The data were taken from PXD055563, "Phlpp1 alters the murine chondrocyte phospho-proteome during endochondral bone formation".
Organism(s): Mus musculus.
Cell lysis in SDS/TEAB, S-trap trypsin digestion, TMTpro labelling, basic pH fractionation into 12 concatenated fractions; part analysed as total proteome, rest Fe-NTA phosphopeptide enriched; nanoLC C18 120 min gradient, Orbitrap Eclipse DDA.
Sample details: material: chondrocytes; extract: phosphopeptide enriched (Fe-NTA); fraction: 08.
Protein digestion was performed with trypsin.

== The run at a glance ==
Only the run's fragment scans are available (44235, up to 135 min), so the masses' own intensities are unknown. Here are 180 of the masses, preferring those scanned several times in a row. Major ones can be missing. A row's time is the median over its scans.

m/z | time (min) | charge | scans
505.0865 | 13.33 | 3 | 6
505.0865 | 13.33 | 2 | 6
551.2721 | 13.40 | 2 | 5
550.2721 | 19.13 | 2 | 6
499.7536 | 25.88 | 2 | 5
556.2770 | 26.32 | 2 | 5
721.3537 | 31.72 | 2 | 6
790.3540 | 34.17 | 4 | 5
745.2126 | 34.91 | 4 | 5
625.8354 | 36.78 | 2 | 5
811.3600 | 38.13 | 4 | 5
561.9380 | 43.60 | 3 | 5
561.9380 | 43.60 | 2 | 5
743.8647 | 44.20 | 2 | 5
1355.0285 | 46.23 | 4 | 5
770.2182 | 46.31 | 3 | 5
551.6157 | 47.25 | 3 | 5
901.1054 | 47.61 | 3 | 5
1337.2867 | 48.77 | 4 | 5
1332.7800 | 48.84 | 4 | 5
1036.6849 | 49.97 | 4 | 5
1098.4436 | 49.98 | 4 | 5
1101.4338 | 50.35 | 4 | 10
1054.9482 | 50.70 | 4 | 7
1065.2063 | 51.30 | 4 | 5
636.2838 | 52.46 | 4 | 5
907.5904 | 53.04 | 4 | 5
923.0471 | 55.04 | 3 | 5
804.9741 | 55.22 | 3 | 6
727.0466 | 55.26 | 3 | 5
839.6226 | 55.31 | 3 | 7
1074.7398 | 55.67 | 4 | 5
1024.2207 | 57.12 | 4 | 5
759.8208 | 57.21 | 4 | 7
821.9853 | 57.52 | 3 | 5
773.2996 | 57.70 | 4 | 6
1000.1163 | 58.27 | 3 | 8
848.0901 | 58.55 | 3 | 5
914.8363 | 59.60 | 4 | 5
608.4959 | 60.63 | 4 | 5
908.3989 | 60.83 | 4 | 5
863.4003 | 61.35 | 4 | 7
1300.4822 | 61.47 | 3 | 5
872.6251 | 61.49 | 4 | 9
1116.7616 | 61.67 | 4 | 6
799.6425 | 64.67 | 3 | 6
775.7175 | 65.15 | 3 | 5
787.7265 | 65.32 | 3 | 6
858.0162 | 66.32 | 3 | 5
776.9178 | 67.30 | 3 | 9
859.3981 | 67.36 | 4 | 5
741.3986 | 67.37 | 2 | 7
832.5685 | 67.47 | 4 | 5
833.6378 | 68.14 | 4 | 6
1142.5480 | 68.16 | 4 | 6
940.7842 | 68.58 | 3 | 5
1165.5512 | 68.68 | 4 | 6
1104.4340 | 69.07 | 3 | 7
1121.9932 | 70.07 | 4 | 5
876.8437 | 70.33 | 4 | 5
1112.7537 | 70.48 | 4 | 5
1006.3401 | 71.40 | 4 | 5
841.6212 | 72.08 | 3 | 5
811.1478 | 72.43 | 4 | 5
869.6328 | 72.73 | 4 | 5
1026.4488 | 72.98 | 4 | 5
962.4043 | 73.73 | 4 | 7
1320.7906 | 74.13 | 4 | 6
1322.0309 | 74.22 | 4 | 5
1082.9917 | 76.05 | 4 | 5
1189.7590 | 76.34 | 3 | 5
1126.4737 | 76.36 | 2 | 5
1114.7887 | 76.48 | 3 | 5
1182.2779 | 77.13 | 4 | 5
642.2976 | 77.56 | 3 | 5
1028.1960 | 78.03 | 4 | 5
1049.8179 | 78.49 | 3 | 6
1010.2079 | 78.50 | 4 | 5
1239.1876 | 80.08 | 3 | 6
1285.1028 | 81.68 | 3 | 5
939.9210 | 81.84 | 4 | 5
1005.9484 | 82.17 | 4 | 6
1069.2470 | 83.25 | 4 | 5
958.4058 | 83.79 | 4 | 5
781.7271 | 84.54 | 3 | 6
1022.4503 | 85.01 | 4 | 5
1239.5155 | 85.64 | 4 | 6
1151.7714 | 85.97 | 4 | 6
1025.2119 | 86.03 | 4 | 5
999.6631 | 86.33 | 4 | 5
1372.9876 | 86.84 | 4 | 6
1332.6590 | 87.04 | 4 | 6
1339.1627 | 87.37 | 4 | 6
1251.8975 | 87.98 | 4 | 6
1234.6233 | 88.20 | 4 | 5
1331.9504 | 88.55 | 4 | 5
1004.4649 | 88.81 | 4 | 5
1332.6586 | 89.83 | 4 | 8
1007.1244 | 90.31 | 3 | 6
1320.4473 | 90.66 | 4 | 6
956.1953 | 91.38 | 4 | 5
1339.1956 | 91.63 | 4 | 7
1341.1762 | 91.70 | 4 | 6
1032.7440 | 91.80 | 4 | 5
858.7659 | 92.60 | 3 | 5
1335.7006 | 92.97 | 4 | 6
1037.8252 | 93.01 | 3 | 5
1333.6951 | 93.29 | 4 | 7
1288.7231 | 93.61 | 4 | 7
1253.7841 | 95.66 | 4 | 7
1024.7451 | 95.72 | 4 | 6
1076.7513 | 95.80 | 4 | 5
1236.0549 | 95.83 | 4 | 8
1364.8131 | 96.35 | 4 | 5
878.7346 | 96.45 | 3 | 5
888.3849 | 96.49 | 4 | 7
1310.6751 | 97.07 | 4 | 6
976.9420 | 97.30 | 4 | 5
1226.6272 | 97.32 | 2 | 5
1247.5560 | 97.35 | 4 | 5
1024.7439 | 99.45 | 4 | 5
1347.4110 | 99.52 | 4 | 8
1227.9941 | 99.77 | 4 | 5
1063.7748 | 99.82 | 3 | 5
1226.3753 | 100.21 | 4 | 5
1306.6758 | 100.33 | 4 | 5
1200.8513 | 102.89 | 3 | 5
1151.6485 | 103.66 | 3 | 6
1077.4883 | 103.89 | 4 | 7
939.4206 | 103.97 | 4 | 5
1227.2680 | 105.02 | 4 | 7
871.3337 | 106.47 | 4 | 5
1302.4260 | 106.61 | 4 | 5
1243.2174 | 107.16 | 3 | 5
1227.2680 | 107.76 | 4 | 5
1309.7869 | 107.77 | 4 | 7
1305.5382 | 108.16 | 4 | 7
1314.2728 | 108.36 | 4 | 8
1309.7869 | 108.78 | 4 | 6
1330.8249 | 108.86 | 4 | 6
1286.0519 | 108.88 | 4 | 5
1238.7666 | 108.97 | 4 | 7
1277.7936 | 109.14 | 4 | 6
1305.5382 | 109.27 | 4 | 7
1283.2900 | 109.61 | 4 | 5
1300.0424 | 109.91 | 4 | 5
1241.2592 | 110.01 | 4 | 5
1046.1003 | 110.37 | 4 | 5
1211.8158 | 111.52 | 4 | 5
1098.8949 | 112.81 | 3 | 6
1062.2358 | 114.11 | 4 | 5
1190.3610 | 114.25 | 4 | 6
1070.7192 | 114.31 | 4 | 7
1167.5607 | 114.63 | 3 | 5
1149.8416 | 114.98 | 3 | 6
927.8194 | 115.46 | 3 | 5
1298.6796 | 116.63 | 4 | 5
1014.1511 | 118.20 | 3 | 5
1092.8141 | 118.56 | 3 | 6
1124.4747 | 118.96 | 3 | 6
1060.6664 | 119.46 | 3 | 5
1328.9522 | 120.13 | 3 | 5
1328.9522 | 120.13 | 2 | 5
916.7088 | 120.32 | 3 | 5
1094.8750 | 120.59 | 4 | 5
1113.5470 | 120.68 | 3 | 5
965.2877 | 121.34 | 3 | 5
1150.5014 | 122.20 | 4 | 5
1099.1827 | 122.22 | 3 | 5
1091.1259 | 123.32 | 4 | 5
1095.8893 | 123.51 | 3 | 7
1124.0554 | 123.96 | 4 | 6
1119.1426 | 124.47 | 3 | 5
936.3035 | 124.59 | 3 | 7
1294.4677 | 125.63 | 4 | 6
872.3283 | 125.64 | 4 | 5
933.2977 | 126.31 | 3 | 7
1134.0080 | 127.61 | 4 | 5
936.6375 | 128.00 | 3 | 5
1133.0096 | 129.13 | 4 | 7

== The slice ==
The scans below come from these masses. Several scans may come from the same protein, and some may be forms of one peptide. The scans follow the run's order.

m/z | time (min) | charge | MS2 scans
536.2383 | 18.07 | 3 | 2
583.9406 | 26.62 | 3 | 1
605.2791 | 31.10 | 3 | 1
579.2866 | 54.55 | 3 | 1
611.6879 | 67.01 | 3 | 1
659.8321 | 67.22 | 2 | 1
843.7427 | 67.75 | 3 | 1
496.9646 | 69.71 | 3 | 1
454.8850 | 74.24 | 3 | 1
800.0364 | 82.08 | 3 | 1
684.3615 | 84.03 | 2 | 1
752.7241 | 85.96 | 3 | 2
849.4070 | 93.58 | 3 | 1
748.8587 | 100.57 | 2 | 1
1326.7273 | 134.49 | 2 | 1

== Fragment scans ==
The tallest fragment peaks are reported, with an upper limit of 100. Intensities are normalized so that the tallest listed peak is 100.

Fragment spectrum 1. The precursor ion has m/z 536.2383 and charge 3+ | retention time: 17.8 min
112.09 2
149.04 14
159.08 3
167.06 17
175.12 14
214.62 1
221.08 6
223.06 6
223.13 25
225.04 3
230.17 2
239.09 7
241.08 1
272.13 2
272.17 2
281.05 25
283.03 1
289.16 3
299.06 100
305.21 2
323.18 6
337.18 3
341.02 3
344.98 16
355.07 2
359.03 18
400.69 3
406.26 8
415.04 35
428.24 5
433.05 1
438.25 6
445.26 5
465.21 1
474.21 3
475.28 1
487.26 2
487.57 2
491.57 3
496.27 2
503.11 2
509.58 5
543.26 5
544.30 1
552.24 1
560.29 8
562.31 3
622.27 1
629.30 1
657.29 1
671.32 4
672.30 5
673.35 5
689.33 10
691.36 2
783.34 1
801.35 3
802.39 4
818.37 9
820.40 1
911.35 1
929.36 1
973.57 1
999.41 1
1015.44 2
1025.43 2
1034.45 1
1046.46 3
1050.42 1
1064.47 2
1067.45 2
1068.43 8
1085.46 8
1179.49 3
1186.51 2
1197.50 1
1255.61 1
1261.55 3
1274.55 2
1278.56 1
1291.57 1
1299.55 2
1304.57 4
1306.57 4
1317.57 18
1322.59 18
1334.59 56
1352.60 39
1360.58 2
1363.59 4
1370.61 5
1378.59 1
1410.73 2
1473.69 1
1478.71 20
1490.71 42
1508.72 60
Peptide: [+304.2071]-TS[+79.9663]SEEEDNRR
Match confidence: 70%
Other candidates: [+304.2071]-TSS[+79.9663]EEEDNRR (25%)
From: Inositol hexakisphosphate and diphosphoinositol-pentakisphosphate kinase (Ppip5k2, E9Q9J4)
Annotated peaks under the best match: 175.12 is y1, 445.26 is y3, 223.13 is y3^2, 560.29 is y4, 689.33 is y5, 818.37 is y6, 474.21 is y7^2, 1034.45 is y8, 406.26 is b1, 428.24 is y3-NH3, 214.62 is y3-NH3^2, 543.26 is y4-NH3, 272.13 is y4-NH3^2, 671.32 is y5-H2O, 672.30 is y5-NH3, 801.35 is y6-NH3, 400.69 is y6-H2O^2, 465.21 is y7-H2O^2, 552.24 is y9-H3PO4^2, 475.28 is b2-H3PO4, 562.31 is b3-H3PO4, 691.36 is b4-H3PO4, 820.40 is b5-H3PO4, 1064.47 is b7-H3PO4, 112.09 is immonium R-NH3, 305.21 is intact tag

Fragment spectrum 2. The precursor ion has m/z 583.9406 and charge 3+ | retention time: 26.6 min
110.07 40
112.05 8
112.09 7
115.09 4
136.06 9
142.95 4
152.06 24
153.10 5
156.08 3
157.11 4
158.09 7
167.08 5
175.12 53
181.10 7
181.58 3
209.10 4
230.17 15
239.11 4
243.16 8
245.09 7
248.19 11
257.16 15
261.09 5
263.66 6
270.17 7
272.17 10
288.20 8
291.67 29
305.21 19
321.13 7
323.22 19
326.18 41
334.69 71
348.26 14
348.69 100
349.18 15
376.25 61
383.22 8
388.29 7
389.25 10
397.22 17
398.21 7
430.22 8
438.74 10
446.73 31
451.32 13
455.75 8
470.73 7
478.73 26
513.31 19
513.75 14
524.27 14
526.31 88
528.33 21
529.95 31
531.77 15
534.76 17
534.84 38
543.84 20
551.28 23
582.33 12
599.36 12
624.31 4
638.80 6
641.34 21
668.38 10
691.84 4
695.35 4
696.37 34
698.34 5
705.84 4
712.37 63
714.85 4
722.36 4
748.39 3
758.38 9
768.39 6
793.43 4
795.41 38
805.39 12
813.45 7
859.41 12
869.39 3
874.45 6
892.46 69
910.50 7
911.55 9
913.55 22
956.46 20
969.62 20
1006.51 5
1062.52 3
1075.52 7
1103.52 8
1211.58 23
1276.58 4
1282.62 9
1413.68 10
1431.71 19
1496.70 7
Peptide: [+304.2071]-AHS[+79.9663]NPM[+15.9949]ADHTLR
Match confidence: 99%
Other candidates: none close
From: tRNA (guanine-N(7)-)-methyltransferase (Mettl1, Q9Z120)
Annotated peaks: 175.12 is y1, 288.20 is y2, 389.25 is y3, 526.31 is y4, 263.66 is y4^2, 641.34 is y5, 712.37 is y6, 859.41 is y7, 956.46 is y8, 478.73 is y8^2, 376.25 is b1, 513.31 is b2, 257.16 is b2^2, 157.11 is y1-H2O, 158.09 is y1-NH3, 624.31 is y5-NH3, 695.35 is y6-NH3, 795.41 is y7-CH4SO, 892.46 is y8-CH4SO, 446.73 is y8-CH4SO^2, 1006.51 is y9-CH4SO, 1276.58 is y11-H3PO4, 638.80 is y11-H3PO4^2, 582.33 is b3-H3PO4, 291.67 is b3-H3PO4^2, 696.37 is b4-H3PO4, 348.69 is b4-H3PO4^2, 793.43 is b5-H3PO4, 397.22 is b5-H3PO4^2, 470.73 is b6-H3PO4^2, 348.26 is a1, 551.28 is p-H3PO4^3, 239.11 is internal HT, 245.09 is internal PM[+15.9949], 110.07 is immonium H, 112.09 is immonium R-NH3, 305.21 is intact tag

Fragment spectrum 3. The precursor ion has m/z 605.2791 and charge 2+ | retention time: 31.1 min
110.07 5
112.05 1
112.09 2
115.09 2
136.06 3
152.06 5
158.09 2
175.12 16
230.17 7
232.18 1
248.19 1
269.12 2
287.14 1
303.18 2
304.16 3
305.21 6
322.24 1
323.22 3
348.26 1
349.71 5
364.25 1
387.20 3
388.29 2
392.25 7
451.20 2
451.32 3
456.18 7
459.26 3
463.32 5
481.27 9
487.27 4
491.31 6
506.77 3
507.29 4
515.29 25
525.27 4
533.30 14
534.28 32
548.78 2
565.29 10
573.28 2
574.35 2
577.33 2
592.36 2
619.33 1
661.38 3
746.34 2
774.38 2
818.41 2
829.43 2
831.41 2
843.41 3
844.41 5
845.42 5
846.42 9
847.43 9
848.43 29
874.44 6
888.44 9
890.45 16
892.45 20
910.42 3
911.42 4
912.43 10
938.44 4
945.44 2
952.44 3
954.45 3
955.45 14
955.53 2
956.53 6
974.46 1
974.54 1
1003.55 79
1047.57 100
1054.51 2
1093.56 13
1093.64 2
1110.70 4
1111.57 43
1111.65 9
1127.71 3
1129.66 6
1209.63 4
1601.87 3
Peptide: [+304.2071]-SVTS[+79.9663]M[+15.9949]ER
Match confidence: 85%
Other candidates: none close
From: Tyrosine-protein kinase Fer (Fer, P70451)
Annotated peaks: 175.12 is y1, 304.16 is y2, 451.20 is y3, 392.25 is b1, 491.31 is b2, 592.36 is b3, 158.09 is y1-NH3, 287.14 is y2-NH3, 387.20 is y3-CH4SO, 574.35 is b3-H2O, 661.38 is b4-H3PO4, 364.25 is a1, 463.32 is a2, 573.28 is p-CH4SO^2, 112.09 is immonium R-NH3, 305.21 is intact tag

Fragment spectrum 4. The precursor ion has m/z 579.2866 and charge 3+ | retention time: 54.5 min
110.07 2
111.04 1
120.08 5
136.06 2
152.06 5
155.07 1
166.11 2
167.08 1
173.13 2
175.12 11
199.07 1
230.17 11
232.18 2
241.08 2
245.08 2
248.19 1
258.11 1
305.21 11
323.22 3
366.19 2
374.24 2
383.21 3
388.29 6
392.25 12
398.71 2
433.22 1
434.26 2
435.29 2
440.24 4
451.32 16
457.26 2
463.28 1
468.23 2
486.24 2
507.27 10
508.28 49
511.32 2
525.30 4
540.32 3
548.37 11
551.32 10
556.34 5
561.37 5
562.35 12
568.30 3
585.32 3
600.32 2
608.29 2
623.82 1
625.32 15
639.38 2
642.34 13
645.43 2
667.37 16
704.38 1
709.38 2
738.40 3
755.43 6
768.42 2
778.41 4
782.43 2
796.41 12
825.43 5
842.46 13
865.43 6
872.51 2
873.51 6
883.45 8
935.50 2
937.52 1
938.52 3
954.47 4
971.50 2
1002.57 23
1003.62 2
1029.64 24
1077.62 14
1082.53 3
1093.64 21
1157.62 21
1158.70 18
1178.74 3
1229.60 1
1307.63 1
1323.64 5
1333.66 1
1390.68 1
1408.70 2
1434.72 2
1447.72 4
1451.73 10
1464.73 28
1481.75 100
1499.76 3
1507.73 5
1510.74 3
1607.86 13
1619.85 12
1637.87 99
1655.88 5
Peptide: [+304.2071]-SFQESLGQGS[+79.9663]RR
Match confidence: 99%
Other candidates: none close
From: Prickle-like protein 2 (Prickle2, Q80Y24)
Annotated peaks: 175.12 is y1, 166.11 is y2^2, 392.25 is b1, 667.37 is b3, 796.41 is b4, 883.45 is b5, 457.26 is y4-H3PO4, 585.32 is y5-H3PO4, 642.34 is y6-H3PO4, 755.43 is y7-H3PO4, 842.46 is y8-H3PO4, 971.50 is y9-H3PO4, 623.82 is y11-H3PO4^2, 778.41 is b4-H2O, 865.43 is b5-H2O, 511.32 is a2, 639.38 is a3, 768.42 is a4, 120.08 is immonium F, 305.21 is intact tag

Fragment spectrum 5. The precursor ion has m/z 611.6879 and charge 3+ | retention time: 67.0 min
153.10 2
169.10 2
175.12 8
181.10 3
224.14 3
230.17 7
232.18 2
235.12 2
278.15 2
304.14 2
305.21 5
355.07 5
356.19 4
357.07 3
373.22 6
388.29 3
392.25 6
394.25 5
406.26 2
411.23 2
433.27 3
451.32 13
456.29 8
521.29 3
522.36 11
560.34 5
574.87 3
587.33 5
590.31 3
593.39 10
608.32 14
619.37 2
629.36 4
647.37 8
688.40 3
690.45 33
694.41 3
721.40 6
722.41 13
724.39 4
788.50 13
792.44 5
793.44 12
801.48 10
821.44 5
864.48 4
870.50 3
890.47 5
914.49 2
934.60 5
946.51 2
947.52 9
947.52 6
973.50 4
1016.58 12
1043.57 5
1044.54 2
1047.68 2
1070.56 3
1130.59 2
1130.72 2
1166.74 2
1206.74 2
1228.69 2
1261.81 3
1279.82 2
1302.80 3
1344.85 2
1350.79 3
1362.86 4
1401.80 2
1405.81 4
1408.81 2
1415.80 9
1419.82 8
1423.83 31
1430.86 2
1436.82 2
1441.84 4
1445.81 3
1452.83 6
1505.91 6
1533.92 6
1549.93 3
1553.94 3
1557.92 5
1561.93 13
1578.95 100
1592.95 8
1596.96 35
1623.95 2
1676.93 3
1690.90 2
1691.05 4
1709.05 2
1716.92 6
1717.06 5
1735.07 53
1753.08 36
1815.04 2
Peptide: [+304.2071]-QK[+304.2071]S[+79.9663]LTLTPTR
Match confidence: 90%
Other candidates: none close
From: Girdin (Ccdc88a, Q5SNZ0)
Annotated peaks: 175.12 is y1, 373.22 is y3, 688.40 is y6, 801.48 is y7, 433.27 is b1, 356.19 is y3-NH3, 870.50 is y8-H3PO4, 1302.80 is y9-H3PO4, 934.60 is b3-H3PO4, 1047.68 is b4-H3PO4, 1228.69 is b5-H2O, 574.87 is b5-H3PO4^2, 1261.81 is b6-H3PO4, 1362.86 is b7-H3PO4, 722.41 is b7-NH3^2, 305.21 is intact tag

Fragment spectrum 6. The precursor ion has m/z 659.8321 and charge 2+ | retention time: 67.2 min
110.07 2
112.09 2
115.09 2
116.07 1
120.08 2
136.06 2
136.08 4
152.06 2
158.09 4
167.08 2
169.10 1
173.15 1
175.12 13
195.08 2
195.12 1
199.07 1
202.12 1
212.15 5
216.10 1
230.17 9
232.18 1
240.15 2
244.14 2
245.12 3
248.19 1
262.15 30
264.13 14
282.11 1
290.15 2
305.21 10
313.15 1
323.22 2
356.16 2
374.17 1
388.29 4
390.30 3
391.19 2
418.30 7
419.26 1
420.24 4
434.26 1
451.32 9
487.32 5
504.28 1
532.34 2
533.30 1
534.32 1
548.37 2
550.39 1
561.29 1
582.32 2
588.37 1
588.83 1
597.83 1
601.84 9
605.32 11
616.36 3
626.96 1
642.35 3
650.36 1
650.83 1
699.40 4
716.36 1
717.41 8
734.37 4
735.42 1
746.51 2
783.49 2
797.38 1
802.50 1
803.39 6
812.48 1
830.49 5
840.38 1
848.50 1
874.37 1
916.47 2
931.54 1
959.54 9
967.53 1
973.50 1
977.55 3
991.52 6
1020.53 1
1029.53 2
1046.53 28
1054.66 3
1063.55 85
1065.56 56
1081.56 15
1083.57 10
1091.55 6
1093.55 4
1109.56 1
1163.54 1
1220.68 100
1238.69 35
Peptide: [+304.2071]-IS[+79.9663]ETIESR
Match confidence: 99%
Other candidates: none close
From: Girdin (Ccdc88a, Q5SNZ0)
Annotated peaks: 175.12 is y1, 262.15 is y2, 391.19 is y3, 504.28 is y4, 605.32 is y5, 734.37 is y6, 418.30 is b1, 158.09 is y1-NH3, 244.14 is y2-H2O, 245.12 is y2-NH3, 374.17 is y3-NH3, 716.36 is y6-H2O, 803.39 is y7-H3PO4, 487.32 is b2-H3PO4, 616.36 is b3-H3PO4, 717.41 is b4-H3PO4, 797.38 is b4-H2O, 830.49 is b5-H3PO4, 959.54 is b6-H3PO4, 390.30 is a1, 650.83 is p-H2O^2, 112.09 is immonium R-NH3, 305.21 is intact tag

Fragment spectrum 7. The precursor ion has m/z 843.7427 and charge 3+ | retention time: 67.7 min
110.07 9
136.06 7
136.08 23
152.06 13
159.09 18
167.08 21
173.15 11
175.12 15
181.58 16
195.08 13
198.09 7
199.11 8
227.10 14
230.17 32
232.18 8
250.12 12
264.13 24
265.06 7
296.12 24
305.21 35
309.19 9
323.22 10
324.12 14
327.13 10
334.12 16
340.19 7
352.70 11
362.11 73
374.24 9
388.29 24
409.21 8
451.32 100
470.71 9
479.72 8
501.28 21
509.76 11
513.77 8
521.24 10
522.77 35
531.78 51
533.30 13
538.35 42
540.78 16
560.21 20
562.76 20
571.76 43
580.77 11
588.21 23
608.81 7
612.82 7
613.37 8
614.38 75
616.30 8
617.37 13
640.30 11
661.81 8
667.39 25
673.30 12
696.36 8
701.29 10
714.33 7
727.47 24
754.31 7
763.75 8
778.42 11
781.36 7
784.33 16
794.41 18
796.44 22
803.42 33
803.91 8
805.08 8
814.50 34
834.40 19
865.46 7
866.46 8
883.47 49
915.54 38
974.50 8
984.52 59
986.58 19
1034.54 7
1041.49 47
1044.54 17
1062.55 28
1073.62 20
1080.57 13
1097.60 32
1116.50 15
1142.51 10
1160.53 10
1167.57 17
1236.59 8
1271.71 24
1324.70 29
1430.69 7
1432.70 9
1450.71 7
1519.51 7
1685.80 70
Peptide: [+304.2071]-RSS[+79.9663]SSS[+79.9663]TTPTSATSLYK[+304.2071]
Match confidence: 30%
Other candidates: [+304.2071]-RSS[+79.9663]SS[+79.9663]STTPTSATSLYK[+304.2071] (20%); [+304.2071]-RS[+79.9663]SSSS[+79.9663]TTPTSATSLYK[+304.2071] (20%); [+304.2071]-RS[+79.9663]SSS[+79.9663]STTPTSATSLYK[+304.2071] (15%)
From: Cingulin-like protein 1 (Cgnl1, Q6AW69)
Annotated peaks under the best match: 451.32 is y1, 614.38 is y2, 727.47 is y3, 814.50 is y4, 915.54 is y5, 986.58 is y6, 1073.62 is y7, 1271.71 is y9, 617.37 is b3-H3PO4, 309.19 is b3-H3PO4^2, 352.70 is b4-H3PO4^2, 479.72 is b6-H3PO4^2, 1160.53 is b8-H3PO4, 580.77 is b8-H3PO4^2, 136.08 is immonium Y, 305.21 is intact tag

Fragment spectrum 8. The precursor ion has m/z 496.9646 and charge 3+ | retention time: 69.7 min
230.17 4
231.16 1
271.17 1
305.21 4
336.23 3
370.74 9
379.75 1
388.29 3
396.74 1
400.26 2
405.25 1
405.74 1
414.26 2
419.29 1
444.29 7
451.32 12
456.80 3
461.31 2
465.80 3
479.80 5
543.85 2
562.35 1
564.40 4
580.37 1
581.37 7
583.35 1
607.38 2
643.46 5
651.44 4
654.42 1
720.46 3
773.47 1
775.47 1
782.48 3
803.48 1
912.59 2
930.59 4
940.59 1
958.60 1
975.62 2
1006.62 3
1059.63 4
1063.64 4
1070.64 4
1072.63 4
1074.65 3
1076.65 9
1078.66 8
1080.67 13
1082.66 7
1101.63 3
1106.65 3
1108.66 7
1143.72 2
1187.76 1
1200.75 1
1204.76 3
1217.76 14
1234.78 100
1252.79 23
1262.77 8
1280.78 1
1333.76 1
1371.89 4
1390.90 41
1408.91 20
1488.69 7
Peptide: [+304.2071]-RPLS[+79.9663]SLK[+304.2071]
Match confidence: 90%
Other candidates: none close
From: Prickle-like protein 2 (Prickle2, Q80Y24)
Annotated peaks: 451.32 is y1, 564.40 is y2, 651.44 is y3, 461.31 is b1, 231.16 is b1^2, 336.23 is b3^2, 720.46 is y4-H3PO4, 930.59 is y6-H3PO4, 465.80 is y6-H3PO4^2, 271.17 is b2-NH3^2, 654.42 is b3-NH3, 370.74 is b4-H3PO4^2, 414.26 is b5-H3PO4^2, 940.59 is b6-H3PO4, 643.46 is a3, 305.21 is intact tag

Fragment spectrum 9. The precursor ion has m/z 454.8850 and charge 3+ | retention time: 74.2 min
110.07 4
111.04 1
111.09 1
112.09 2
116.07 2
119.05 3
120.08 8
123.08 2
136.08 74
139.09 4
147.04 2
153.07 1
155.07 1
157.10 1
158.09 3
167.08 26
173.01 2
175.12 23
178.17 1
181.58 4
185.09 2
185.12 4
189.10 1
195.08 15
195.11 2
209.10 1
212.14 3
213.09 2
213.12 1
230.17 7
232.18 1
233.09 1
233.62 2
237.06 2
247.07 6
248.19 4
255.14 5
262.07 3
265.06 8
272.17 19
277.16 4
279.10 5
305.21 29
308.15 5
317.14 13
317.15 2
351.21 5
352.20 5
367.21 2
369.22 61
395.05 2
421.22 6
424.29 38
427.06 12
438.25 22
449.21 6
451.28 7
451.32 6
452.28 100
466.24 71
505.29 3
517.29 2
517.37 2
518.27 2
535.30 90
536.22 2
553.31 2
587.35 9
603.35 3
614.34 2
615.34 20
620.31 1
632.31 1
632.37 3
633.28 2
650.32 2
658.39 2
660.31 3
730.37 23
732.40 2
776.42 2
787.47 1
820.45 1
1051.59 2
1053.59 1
Peptide: [+304.2071]-FYDPS[+79.9663]PPR
Match confidence: 99%
Other candidates: none close
From: Girdin (Ccdc88a, Q5SNZ0)
Annotated peaks: 175.12 is y1, 272.17 is y2, 369.22 is y3, 185.12 is y3^2, 536.22 is y4, 633.28 is y5, 317.14 is y5^2, 452.28 is b1, 615.34 is b2, 730.37 is b3, 158.09 is y1-NH3, 255.14 is y2-NH3, 351.21 is y3-H2O, 352.20 is y3-NH3, 438.25 is y4-H3PO4, 535.30 is y5-H3PO4, 650.32 is y6-H3PO4, 424.29 is a1, 587.35 is a2, 449.21 is p-NH3^3, 185.09 is internal DP-CO, 195.11 is internal PP, 213.09 is internal DP, 237.06 is internal PS[+79.9663]-CO, 265.06 is internal PS[+79.9663], 279.10 is internal YD, 112.09 is immonium R-NH3, 120.08 is immonium F, 136.08 is immonium Y, 305.21 is intact tag

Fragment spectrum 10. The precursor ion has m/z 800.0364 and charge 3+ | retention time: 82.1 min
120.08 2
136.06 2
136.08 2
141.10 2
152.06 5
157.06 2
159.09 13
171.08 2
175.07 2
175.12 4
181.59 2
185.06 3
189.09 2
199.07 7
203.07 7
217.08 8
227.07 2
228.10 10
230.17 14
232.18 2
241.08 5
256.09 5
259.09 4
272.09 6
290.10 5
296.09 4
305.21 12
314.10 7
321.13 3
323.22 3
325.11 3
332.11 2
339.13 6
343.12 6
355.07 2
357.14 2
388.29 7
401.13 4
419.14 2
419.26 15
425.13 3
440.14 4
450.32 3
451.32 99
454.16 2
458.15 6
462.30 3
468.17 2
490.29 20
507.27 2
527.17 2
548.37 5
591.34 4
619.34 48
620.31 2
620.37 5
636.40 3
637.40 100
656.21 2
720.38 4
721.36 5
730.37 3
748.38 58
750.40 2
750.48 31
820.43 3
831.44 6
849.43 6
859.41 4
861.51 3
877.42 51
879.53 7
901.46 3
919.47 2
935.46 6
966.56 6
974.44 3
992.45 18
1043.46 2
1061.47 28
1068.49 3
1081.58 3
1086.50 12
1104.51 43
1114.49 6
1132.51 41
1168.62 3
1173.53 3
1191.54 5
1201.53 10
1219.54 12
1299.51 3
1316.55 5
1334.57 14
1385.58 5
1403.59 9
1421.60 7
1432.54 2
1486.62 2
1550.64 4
Peptide: [+304.2071]-NAEEEDS[+79.9663]ASDSELWK[+304.2071]
Match confidence: 99%
Other candidates: none close
From: Protein FRA10AC1 homolog (Fra10ac1, Q8BP78)
Annotated peaks: 451.32 is y1, 637.40 is y2, 750.48 is y3, 879.53 is y4, 966.56 is y5, 1081.58 is y6, 1168.62 is y7, 419.26 is b1, 490.29 is b2, 619.34 is b3, 748.38 is b4, 877.42 is b5, 992.45 is b6, 1432.54 is b10, 620.37 is y2-NH3, 861.51 is y4-H2O, 730.37 is b4-H2O, 859.41 is b5-H2O, 974.44 is b6-H2O, 1061.47 is b7-H3PO4, 1132.51 is b8-H3PO4, 1219.54 is b9-H3PO4, 1299.51 is b9-H2O, 1334.57 is b10-H3PO4, 1421.60 is b11-H3PO4, 1550.64 is b12-H3PO4, 462.30 is a2, 591.34 is a3, 720.38 is a4, 849.43 is a5, 175.07 is internal SD-CO, 185.06 is internal SD-H2O, 189.09 is internal SE-CO, 199.07 is internal SE-H2O, 203.07 is internal SD, 217.08 is internal SE, 241.08 is internal EE-H2O, 259.09 is internal EE, 272.09 is internal SDS-H2O, 290.10 is internal SDS, 314.10 is internal DSE-H2O, 332.11 is internal DSE, 419.14 is internal SDSE, 159.09 is immonium W, 305.21 is intact tag

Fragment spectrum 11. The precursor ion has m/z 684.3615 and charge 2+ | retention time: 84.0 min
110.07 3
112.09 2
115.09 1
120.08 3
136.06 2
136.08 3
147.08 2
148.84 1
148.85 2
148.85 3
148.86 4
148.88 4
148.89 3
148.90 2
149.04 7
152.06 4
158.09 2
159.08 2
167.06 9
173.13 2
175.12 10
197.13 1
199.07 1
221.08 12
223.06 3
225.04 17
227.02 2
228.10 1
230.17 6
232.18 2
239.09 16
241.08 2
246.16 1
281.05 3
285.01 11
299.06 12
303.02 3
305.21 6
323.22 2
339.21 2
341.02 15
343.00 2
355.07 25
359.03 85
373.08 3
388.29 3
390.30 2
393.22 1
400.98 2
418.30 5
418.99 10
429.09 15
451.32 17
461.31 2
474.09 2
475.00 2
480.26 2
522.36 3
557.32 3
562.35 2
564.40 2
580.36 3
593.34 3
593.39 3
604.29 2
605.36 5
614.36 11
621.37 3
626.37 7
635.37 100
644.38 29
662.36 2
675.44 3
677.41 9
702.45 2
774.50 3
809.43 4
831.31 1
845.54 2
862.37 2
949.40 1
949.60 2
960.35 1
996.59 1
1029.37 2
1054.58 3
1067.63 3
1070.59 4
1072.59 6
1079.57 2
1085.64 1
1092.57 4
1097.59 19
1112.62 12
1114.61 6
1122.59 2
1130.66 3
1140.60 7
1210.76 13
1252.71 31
Peptide: [+304.2071]-RFS[+79.9663]ISFAR
Match confidence: 99%
Other candidates: none close
From: Inositol hexakisphosphate and diphosphoinositol-pentakisphosphate kinase (Ppip5k2, E9Q9J4)
Annotated peaks: 175.12 is y1, 246.16 is y2, 393.22 is y3, 480.26 is y4, 593.34 is y5, 461.31 is b1, 158.09 is y1-NH3, 662.36 is y6-H3PO4, 809.43 is y7-H3PO4, 677.41 is b3-H3PO4, 635.37 is p-H3PO4^2, 112.09 is immonium R-NH3, 120.08 is immonium F, 305.21 is intact tag

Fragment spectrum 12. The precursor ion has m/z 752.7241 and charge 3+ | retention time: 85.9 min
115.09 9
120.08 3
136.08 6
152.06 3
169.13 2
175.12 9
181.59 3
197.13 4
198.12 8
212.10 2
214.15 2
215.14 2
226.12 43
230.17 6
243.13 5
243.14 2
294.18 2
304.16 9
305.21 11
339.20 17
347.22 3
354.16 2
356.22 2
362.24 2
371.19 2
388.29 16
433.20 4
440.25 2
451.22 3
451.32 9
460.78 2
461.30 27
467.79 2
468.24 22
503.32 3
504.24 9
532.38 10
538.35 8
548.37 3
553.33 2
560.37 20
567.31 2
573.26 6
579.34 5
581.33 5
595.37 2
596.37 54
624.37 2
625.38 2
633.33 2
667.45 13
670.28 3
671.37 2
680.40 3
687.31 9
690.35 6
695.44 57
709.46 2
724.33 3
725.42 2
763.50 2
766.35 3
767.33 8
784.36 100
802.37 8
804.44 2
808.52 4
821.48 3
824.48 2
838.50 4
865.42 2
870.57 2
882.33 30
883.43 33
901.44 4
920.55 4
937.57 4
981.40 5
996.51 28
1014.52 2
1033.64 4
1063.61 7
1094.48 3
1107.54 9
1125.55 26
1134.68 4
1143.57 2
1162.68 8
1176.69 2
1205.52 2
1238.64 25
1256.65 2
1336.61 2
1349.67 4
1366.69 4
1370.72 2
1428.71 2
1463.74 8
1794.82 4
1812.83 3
Peptide: no confident match

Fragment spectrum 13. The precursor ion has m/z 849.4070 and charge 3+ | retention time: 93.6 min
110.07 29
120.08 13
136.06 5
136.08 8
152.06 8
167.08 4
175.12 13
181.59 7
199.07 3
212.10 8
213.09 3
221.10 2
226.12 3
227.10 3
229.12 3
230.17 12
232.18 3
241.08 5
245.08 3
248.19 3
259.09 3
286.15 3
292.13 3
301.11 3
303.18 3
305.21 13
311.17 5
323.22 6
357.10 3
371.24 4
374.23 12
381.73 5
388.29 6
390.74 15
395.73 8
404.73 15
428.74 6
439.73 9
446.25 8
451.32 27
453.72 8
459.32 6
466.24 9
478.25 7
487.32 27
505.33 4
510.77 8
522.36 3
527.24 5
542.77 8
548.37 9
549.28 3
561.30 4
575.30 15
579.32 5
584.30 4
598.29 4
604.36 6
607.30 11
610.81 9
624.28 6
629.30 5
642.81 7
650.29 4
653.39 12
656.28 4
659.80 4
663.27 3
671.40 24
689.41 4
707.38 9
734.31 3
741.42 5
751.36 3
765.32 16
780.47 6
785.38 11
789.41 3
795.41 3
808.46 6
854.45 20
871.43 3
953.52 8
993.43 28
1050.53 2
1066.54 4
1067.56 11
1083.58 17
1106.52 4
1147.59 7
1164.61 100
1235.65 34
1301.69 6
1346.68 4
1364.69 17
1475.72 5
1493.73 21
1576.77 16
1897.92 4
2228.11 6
Peptide: [+304.2071]-S[+79.9663]LPSHM[+15.9949]EEAPNVFQLYQR
Match confidence: 50%
Other candidates: [+304.2071]-SLPS[+79.9663]HM[+15.9949]EEAPNVFQLYQR (45%)
From: Vacuolar protein sorting 13D (Vps13d, B1ART2)
Annotated peaks under the best match: 175.12 is y1, 303.18 is y2, 466.24 is y3, 579.32 is y4, 707.38 is y5, 854.45 is y6, 953.52 is y7, 1067.56 is y8, 1164.61 is y9, 1235.65 is y10, 1364.69 is y11, 1493.73 is y12, 453.72 is b5^2, 527.24 is b6^2, 656.28 is b8^2, 286.15 is y2-NH3, 1050.53 is y8-NH3, 1147.59 is y9-NH3, 1346.68 is y11-H2O, 1475.72 is y12-H2O, 1576.77 is y13-CH4SO, 1897.92 is y16-CH4SO, 487.32 is b2-H3PO4, 671.40 is b4-H3PO4, 751.36 is b4-H2O, 808.46 is b5-H3PO4, 404.73 is b5-H3PO4^2, 478.25 is b6-H3PO4^2, 542.77 is b7-H3PO4^2, 607.30 is b8-H3PO4^2, 642.81 is b9-H3PO4^2, 871.43 is b13-H3PO4^2, 212.10 is internal PN, 241.08 is internal EE-H2O, 259.09 is internal EE, 292.13 is internal YQ, 311.17 is internal PNV, 110.07 is immonium H, 120.08 is immonium F, 136.08 is immonium Y, 305.21 is intact tag

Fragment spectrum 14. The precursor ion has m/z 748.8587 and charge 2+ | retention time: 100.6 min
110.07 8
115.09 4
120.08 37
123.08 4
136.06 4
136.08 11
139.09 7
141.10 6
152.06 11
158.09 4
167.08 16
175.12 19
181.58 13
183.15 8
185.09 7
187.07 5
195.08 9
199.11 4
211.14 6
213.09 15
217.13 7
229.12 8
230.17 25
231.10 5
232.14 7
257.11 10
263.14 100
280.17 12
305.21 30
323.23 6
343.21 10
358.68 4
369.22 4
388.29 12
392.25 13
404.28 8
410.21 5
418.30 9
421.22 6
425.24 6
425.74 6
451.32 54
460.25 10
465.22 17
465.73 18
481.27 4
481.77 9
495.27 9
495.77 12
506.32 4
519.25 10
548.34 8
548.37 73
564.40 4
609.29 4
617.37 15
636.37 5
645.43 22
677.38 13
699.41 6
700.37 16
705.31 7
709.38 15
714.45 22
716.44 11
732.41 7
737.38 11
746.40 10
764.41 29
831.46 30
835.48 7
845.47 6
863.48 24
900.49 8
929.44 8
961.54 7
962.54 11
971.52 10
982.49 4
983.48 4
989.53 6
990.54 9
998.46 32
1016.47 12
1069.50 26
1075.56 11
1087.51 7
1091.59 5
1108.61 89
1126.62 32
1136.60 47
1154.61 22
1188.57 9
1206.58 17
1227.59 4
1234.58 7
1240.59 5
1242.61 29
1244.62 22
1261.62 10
Peptide: [+304.2071]-SRS[+79.9663]VDSAFPF
Match confidence: 99%
Other candidates: none close
From: Cingulin-like protein 1 (Cgnl1, Q6AW69)
Annotated peaks: 263.14 is y2, 410.21 is y3, 392.25 is b1, 929.44 is b5, 465.22 is b5^2, 1016.47 is b6, 1087.51 is b7, 1234.58 is b8, 617.37 is b3-H3PO4, 716.44 is b4-H3PO4, 831.46 is b5-H3PO4, 998.46 is b6-H2O, 989.53 is b7-H3PO4, 1069.50 is b7-H2O, 495.27 is b7-H3PO4^2, 1136.60 is b8-H3PO4, 1206.58 is a8, 120.08 is immonium F, 305.21 is intact tag, 465.73 is b5^2 isotope

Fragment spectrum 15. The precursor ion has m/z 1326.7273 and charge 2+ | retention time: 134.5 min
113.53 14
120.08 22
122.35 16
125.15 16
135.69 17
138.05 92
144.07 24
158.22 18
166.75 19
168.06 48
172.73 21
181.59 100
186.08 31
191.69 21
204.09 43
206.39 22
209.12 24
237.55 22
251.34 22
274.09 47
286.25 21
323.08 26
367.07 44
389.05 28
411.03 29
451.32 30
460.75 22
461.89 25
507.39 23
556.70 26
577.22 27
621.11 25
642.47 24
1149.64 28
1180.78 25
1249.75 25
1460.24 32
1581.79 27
Peptide: unknown

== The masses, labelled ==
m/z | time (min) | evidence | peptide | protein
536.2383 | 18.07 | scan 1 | [+304.2071]-TS[+79.9663]SEEEDNRR (site uncertain) | Ppip5k2
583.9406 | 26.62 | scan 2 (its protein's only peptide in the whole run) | [+304.2071]-AHS[+79.9663]NPM[+15.9949]ADHTLR | Mettl1 (rests on one peptide)
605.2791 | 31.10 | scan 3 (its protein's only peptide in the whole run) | [+304.2071]-SVTS[+79.9663]M[+15.9949]ER | Fer (rests on one peptide)
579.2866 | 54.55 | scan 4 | [+304.2071]-SFQESLGQGS[+79.9663]RR | Prickle2
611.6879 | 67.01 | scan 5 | [+304.2071]-QK[+304.2071]S[+79.9663]LTLTPTR | Ccdc88a
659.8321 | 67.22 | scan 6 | [+304.2071]-IS[+79.9663]ETIESR | Ccdc88a
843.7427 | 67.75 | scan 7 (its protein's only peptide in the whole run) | [+304.2071]-RSS[+79.9663]SSS[+79.9663]TTPTSATSLYK[+304.2071] (site uncertain) | Cgnl1 (rests on one peptide)
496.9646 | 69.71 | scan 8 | [+304.2071]-RPLS[+79.9663]SLK[+304.2071] | Prickle2
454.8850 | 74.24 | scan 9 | [+304.2071]-FYDPS[+79.9663]PPR | Ccdc88a
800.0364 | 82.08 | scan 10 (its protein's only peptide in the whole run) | [+304.2071]-NAEEEDS[+79.9663]ASDSELWK[+304.2071] | Fra10ac1 (rests on one peptide)
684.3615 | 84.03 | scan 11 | [+304.2071]-RFS[+79.9663]ISFAR | Ppip5k2
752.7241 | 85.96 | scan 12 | unknown | -
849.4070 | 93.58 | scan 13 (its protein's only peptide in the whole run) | [+304.2071]-S[+79.9663]LPSHM[+15.9949]EEAPNVFQLYQR (site uncertain) | Vps13d (rests on one peptide)
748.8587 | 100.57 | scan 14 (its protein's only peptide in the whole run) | [+304.2071]-SRS[+79.9663]VDSAFPF | Cgnl1 (rests on one peptide)
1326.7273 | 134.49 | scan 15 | unknown | -

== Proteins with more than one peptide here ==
- Scans 1 and 11: 2 peptides of Inositol hexakisphosphate and diphosphoinositol-pentakisphosphate kinase (Ppip5k2, E9Q9J4). These scans cover residues 491-500 and 1105-1112 of its 1242 residues.
- Scans 4 and 8: 2 peptides of Prickle-like protein 2 (Prickle2, Q80Y24). These scans cover residues 523-529 and 732-743 of its 845 residues.
- Scans 5, 6 and 9: 3 peptides of Girdin (Ccdc88a, Q5SNZ0). These scans cover residues 1383-1390, 1415-1424 and 1661-1668 of its 1873 residues.
- Scans 7 and 14: 2 peptides of Cingulin-like protein 1 (Cgnl1, Q6AW69). These scans cover residues 296-312 and 387-396 of its 1297 residues.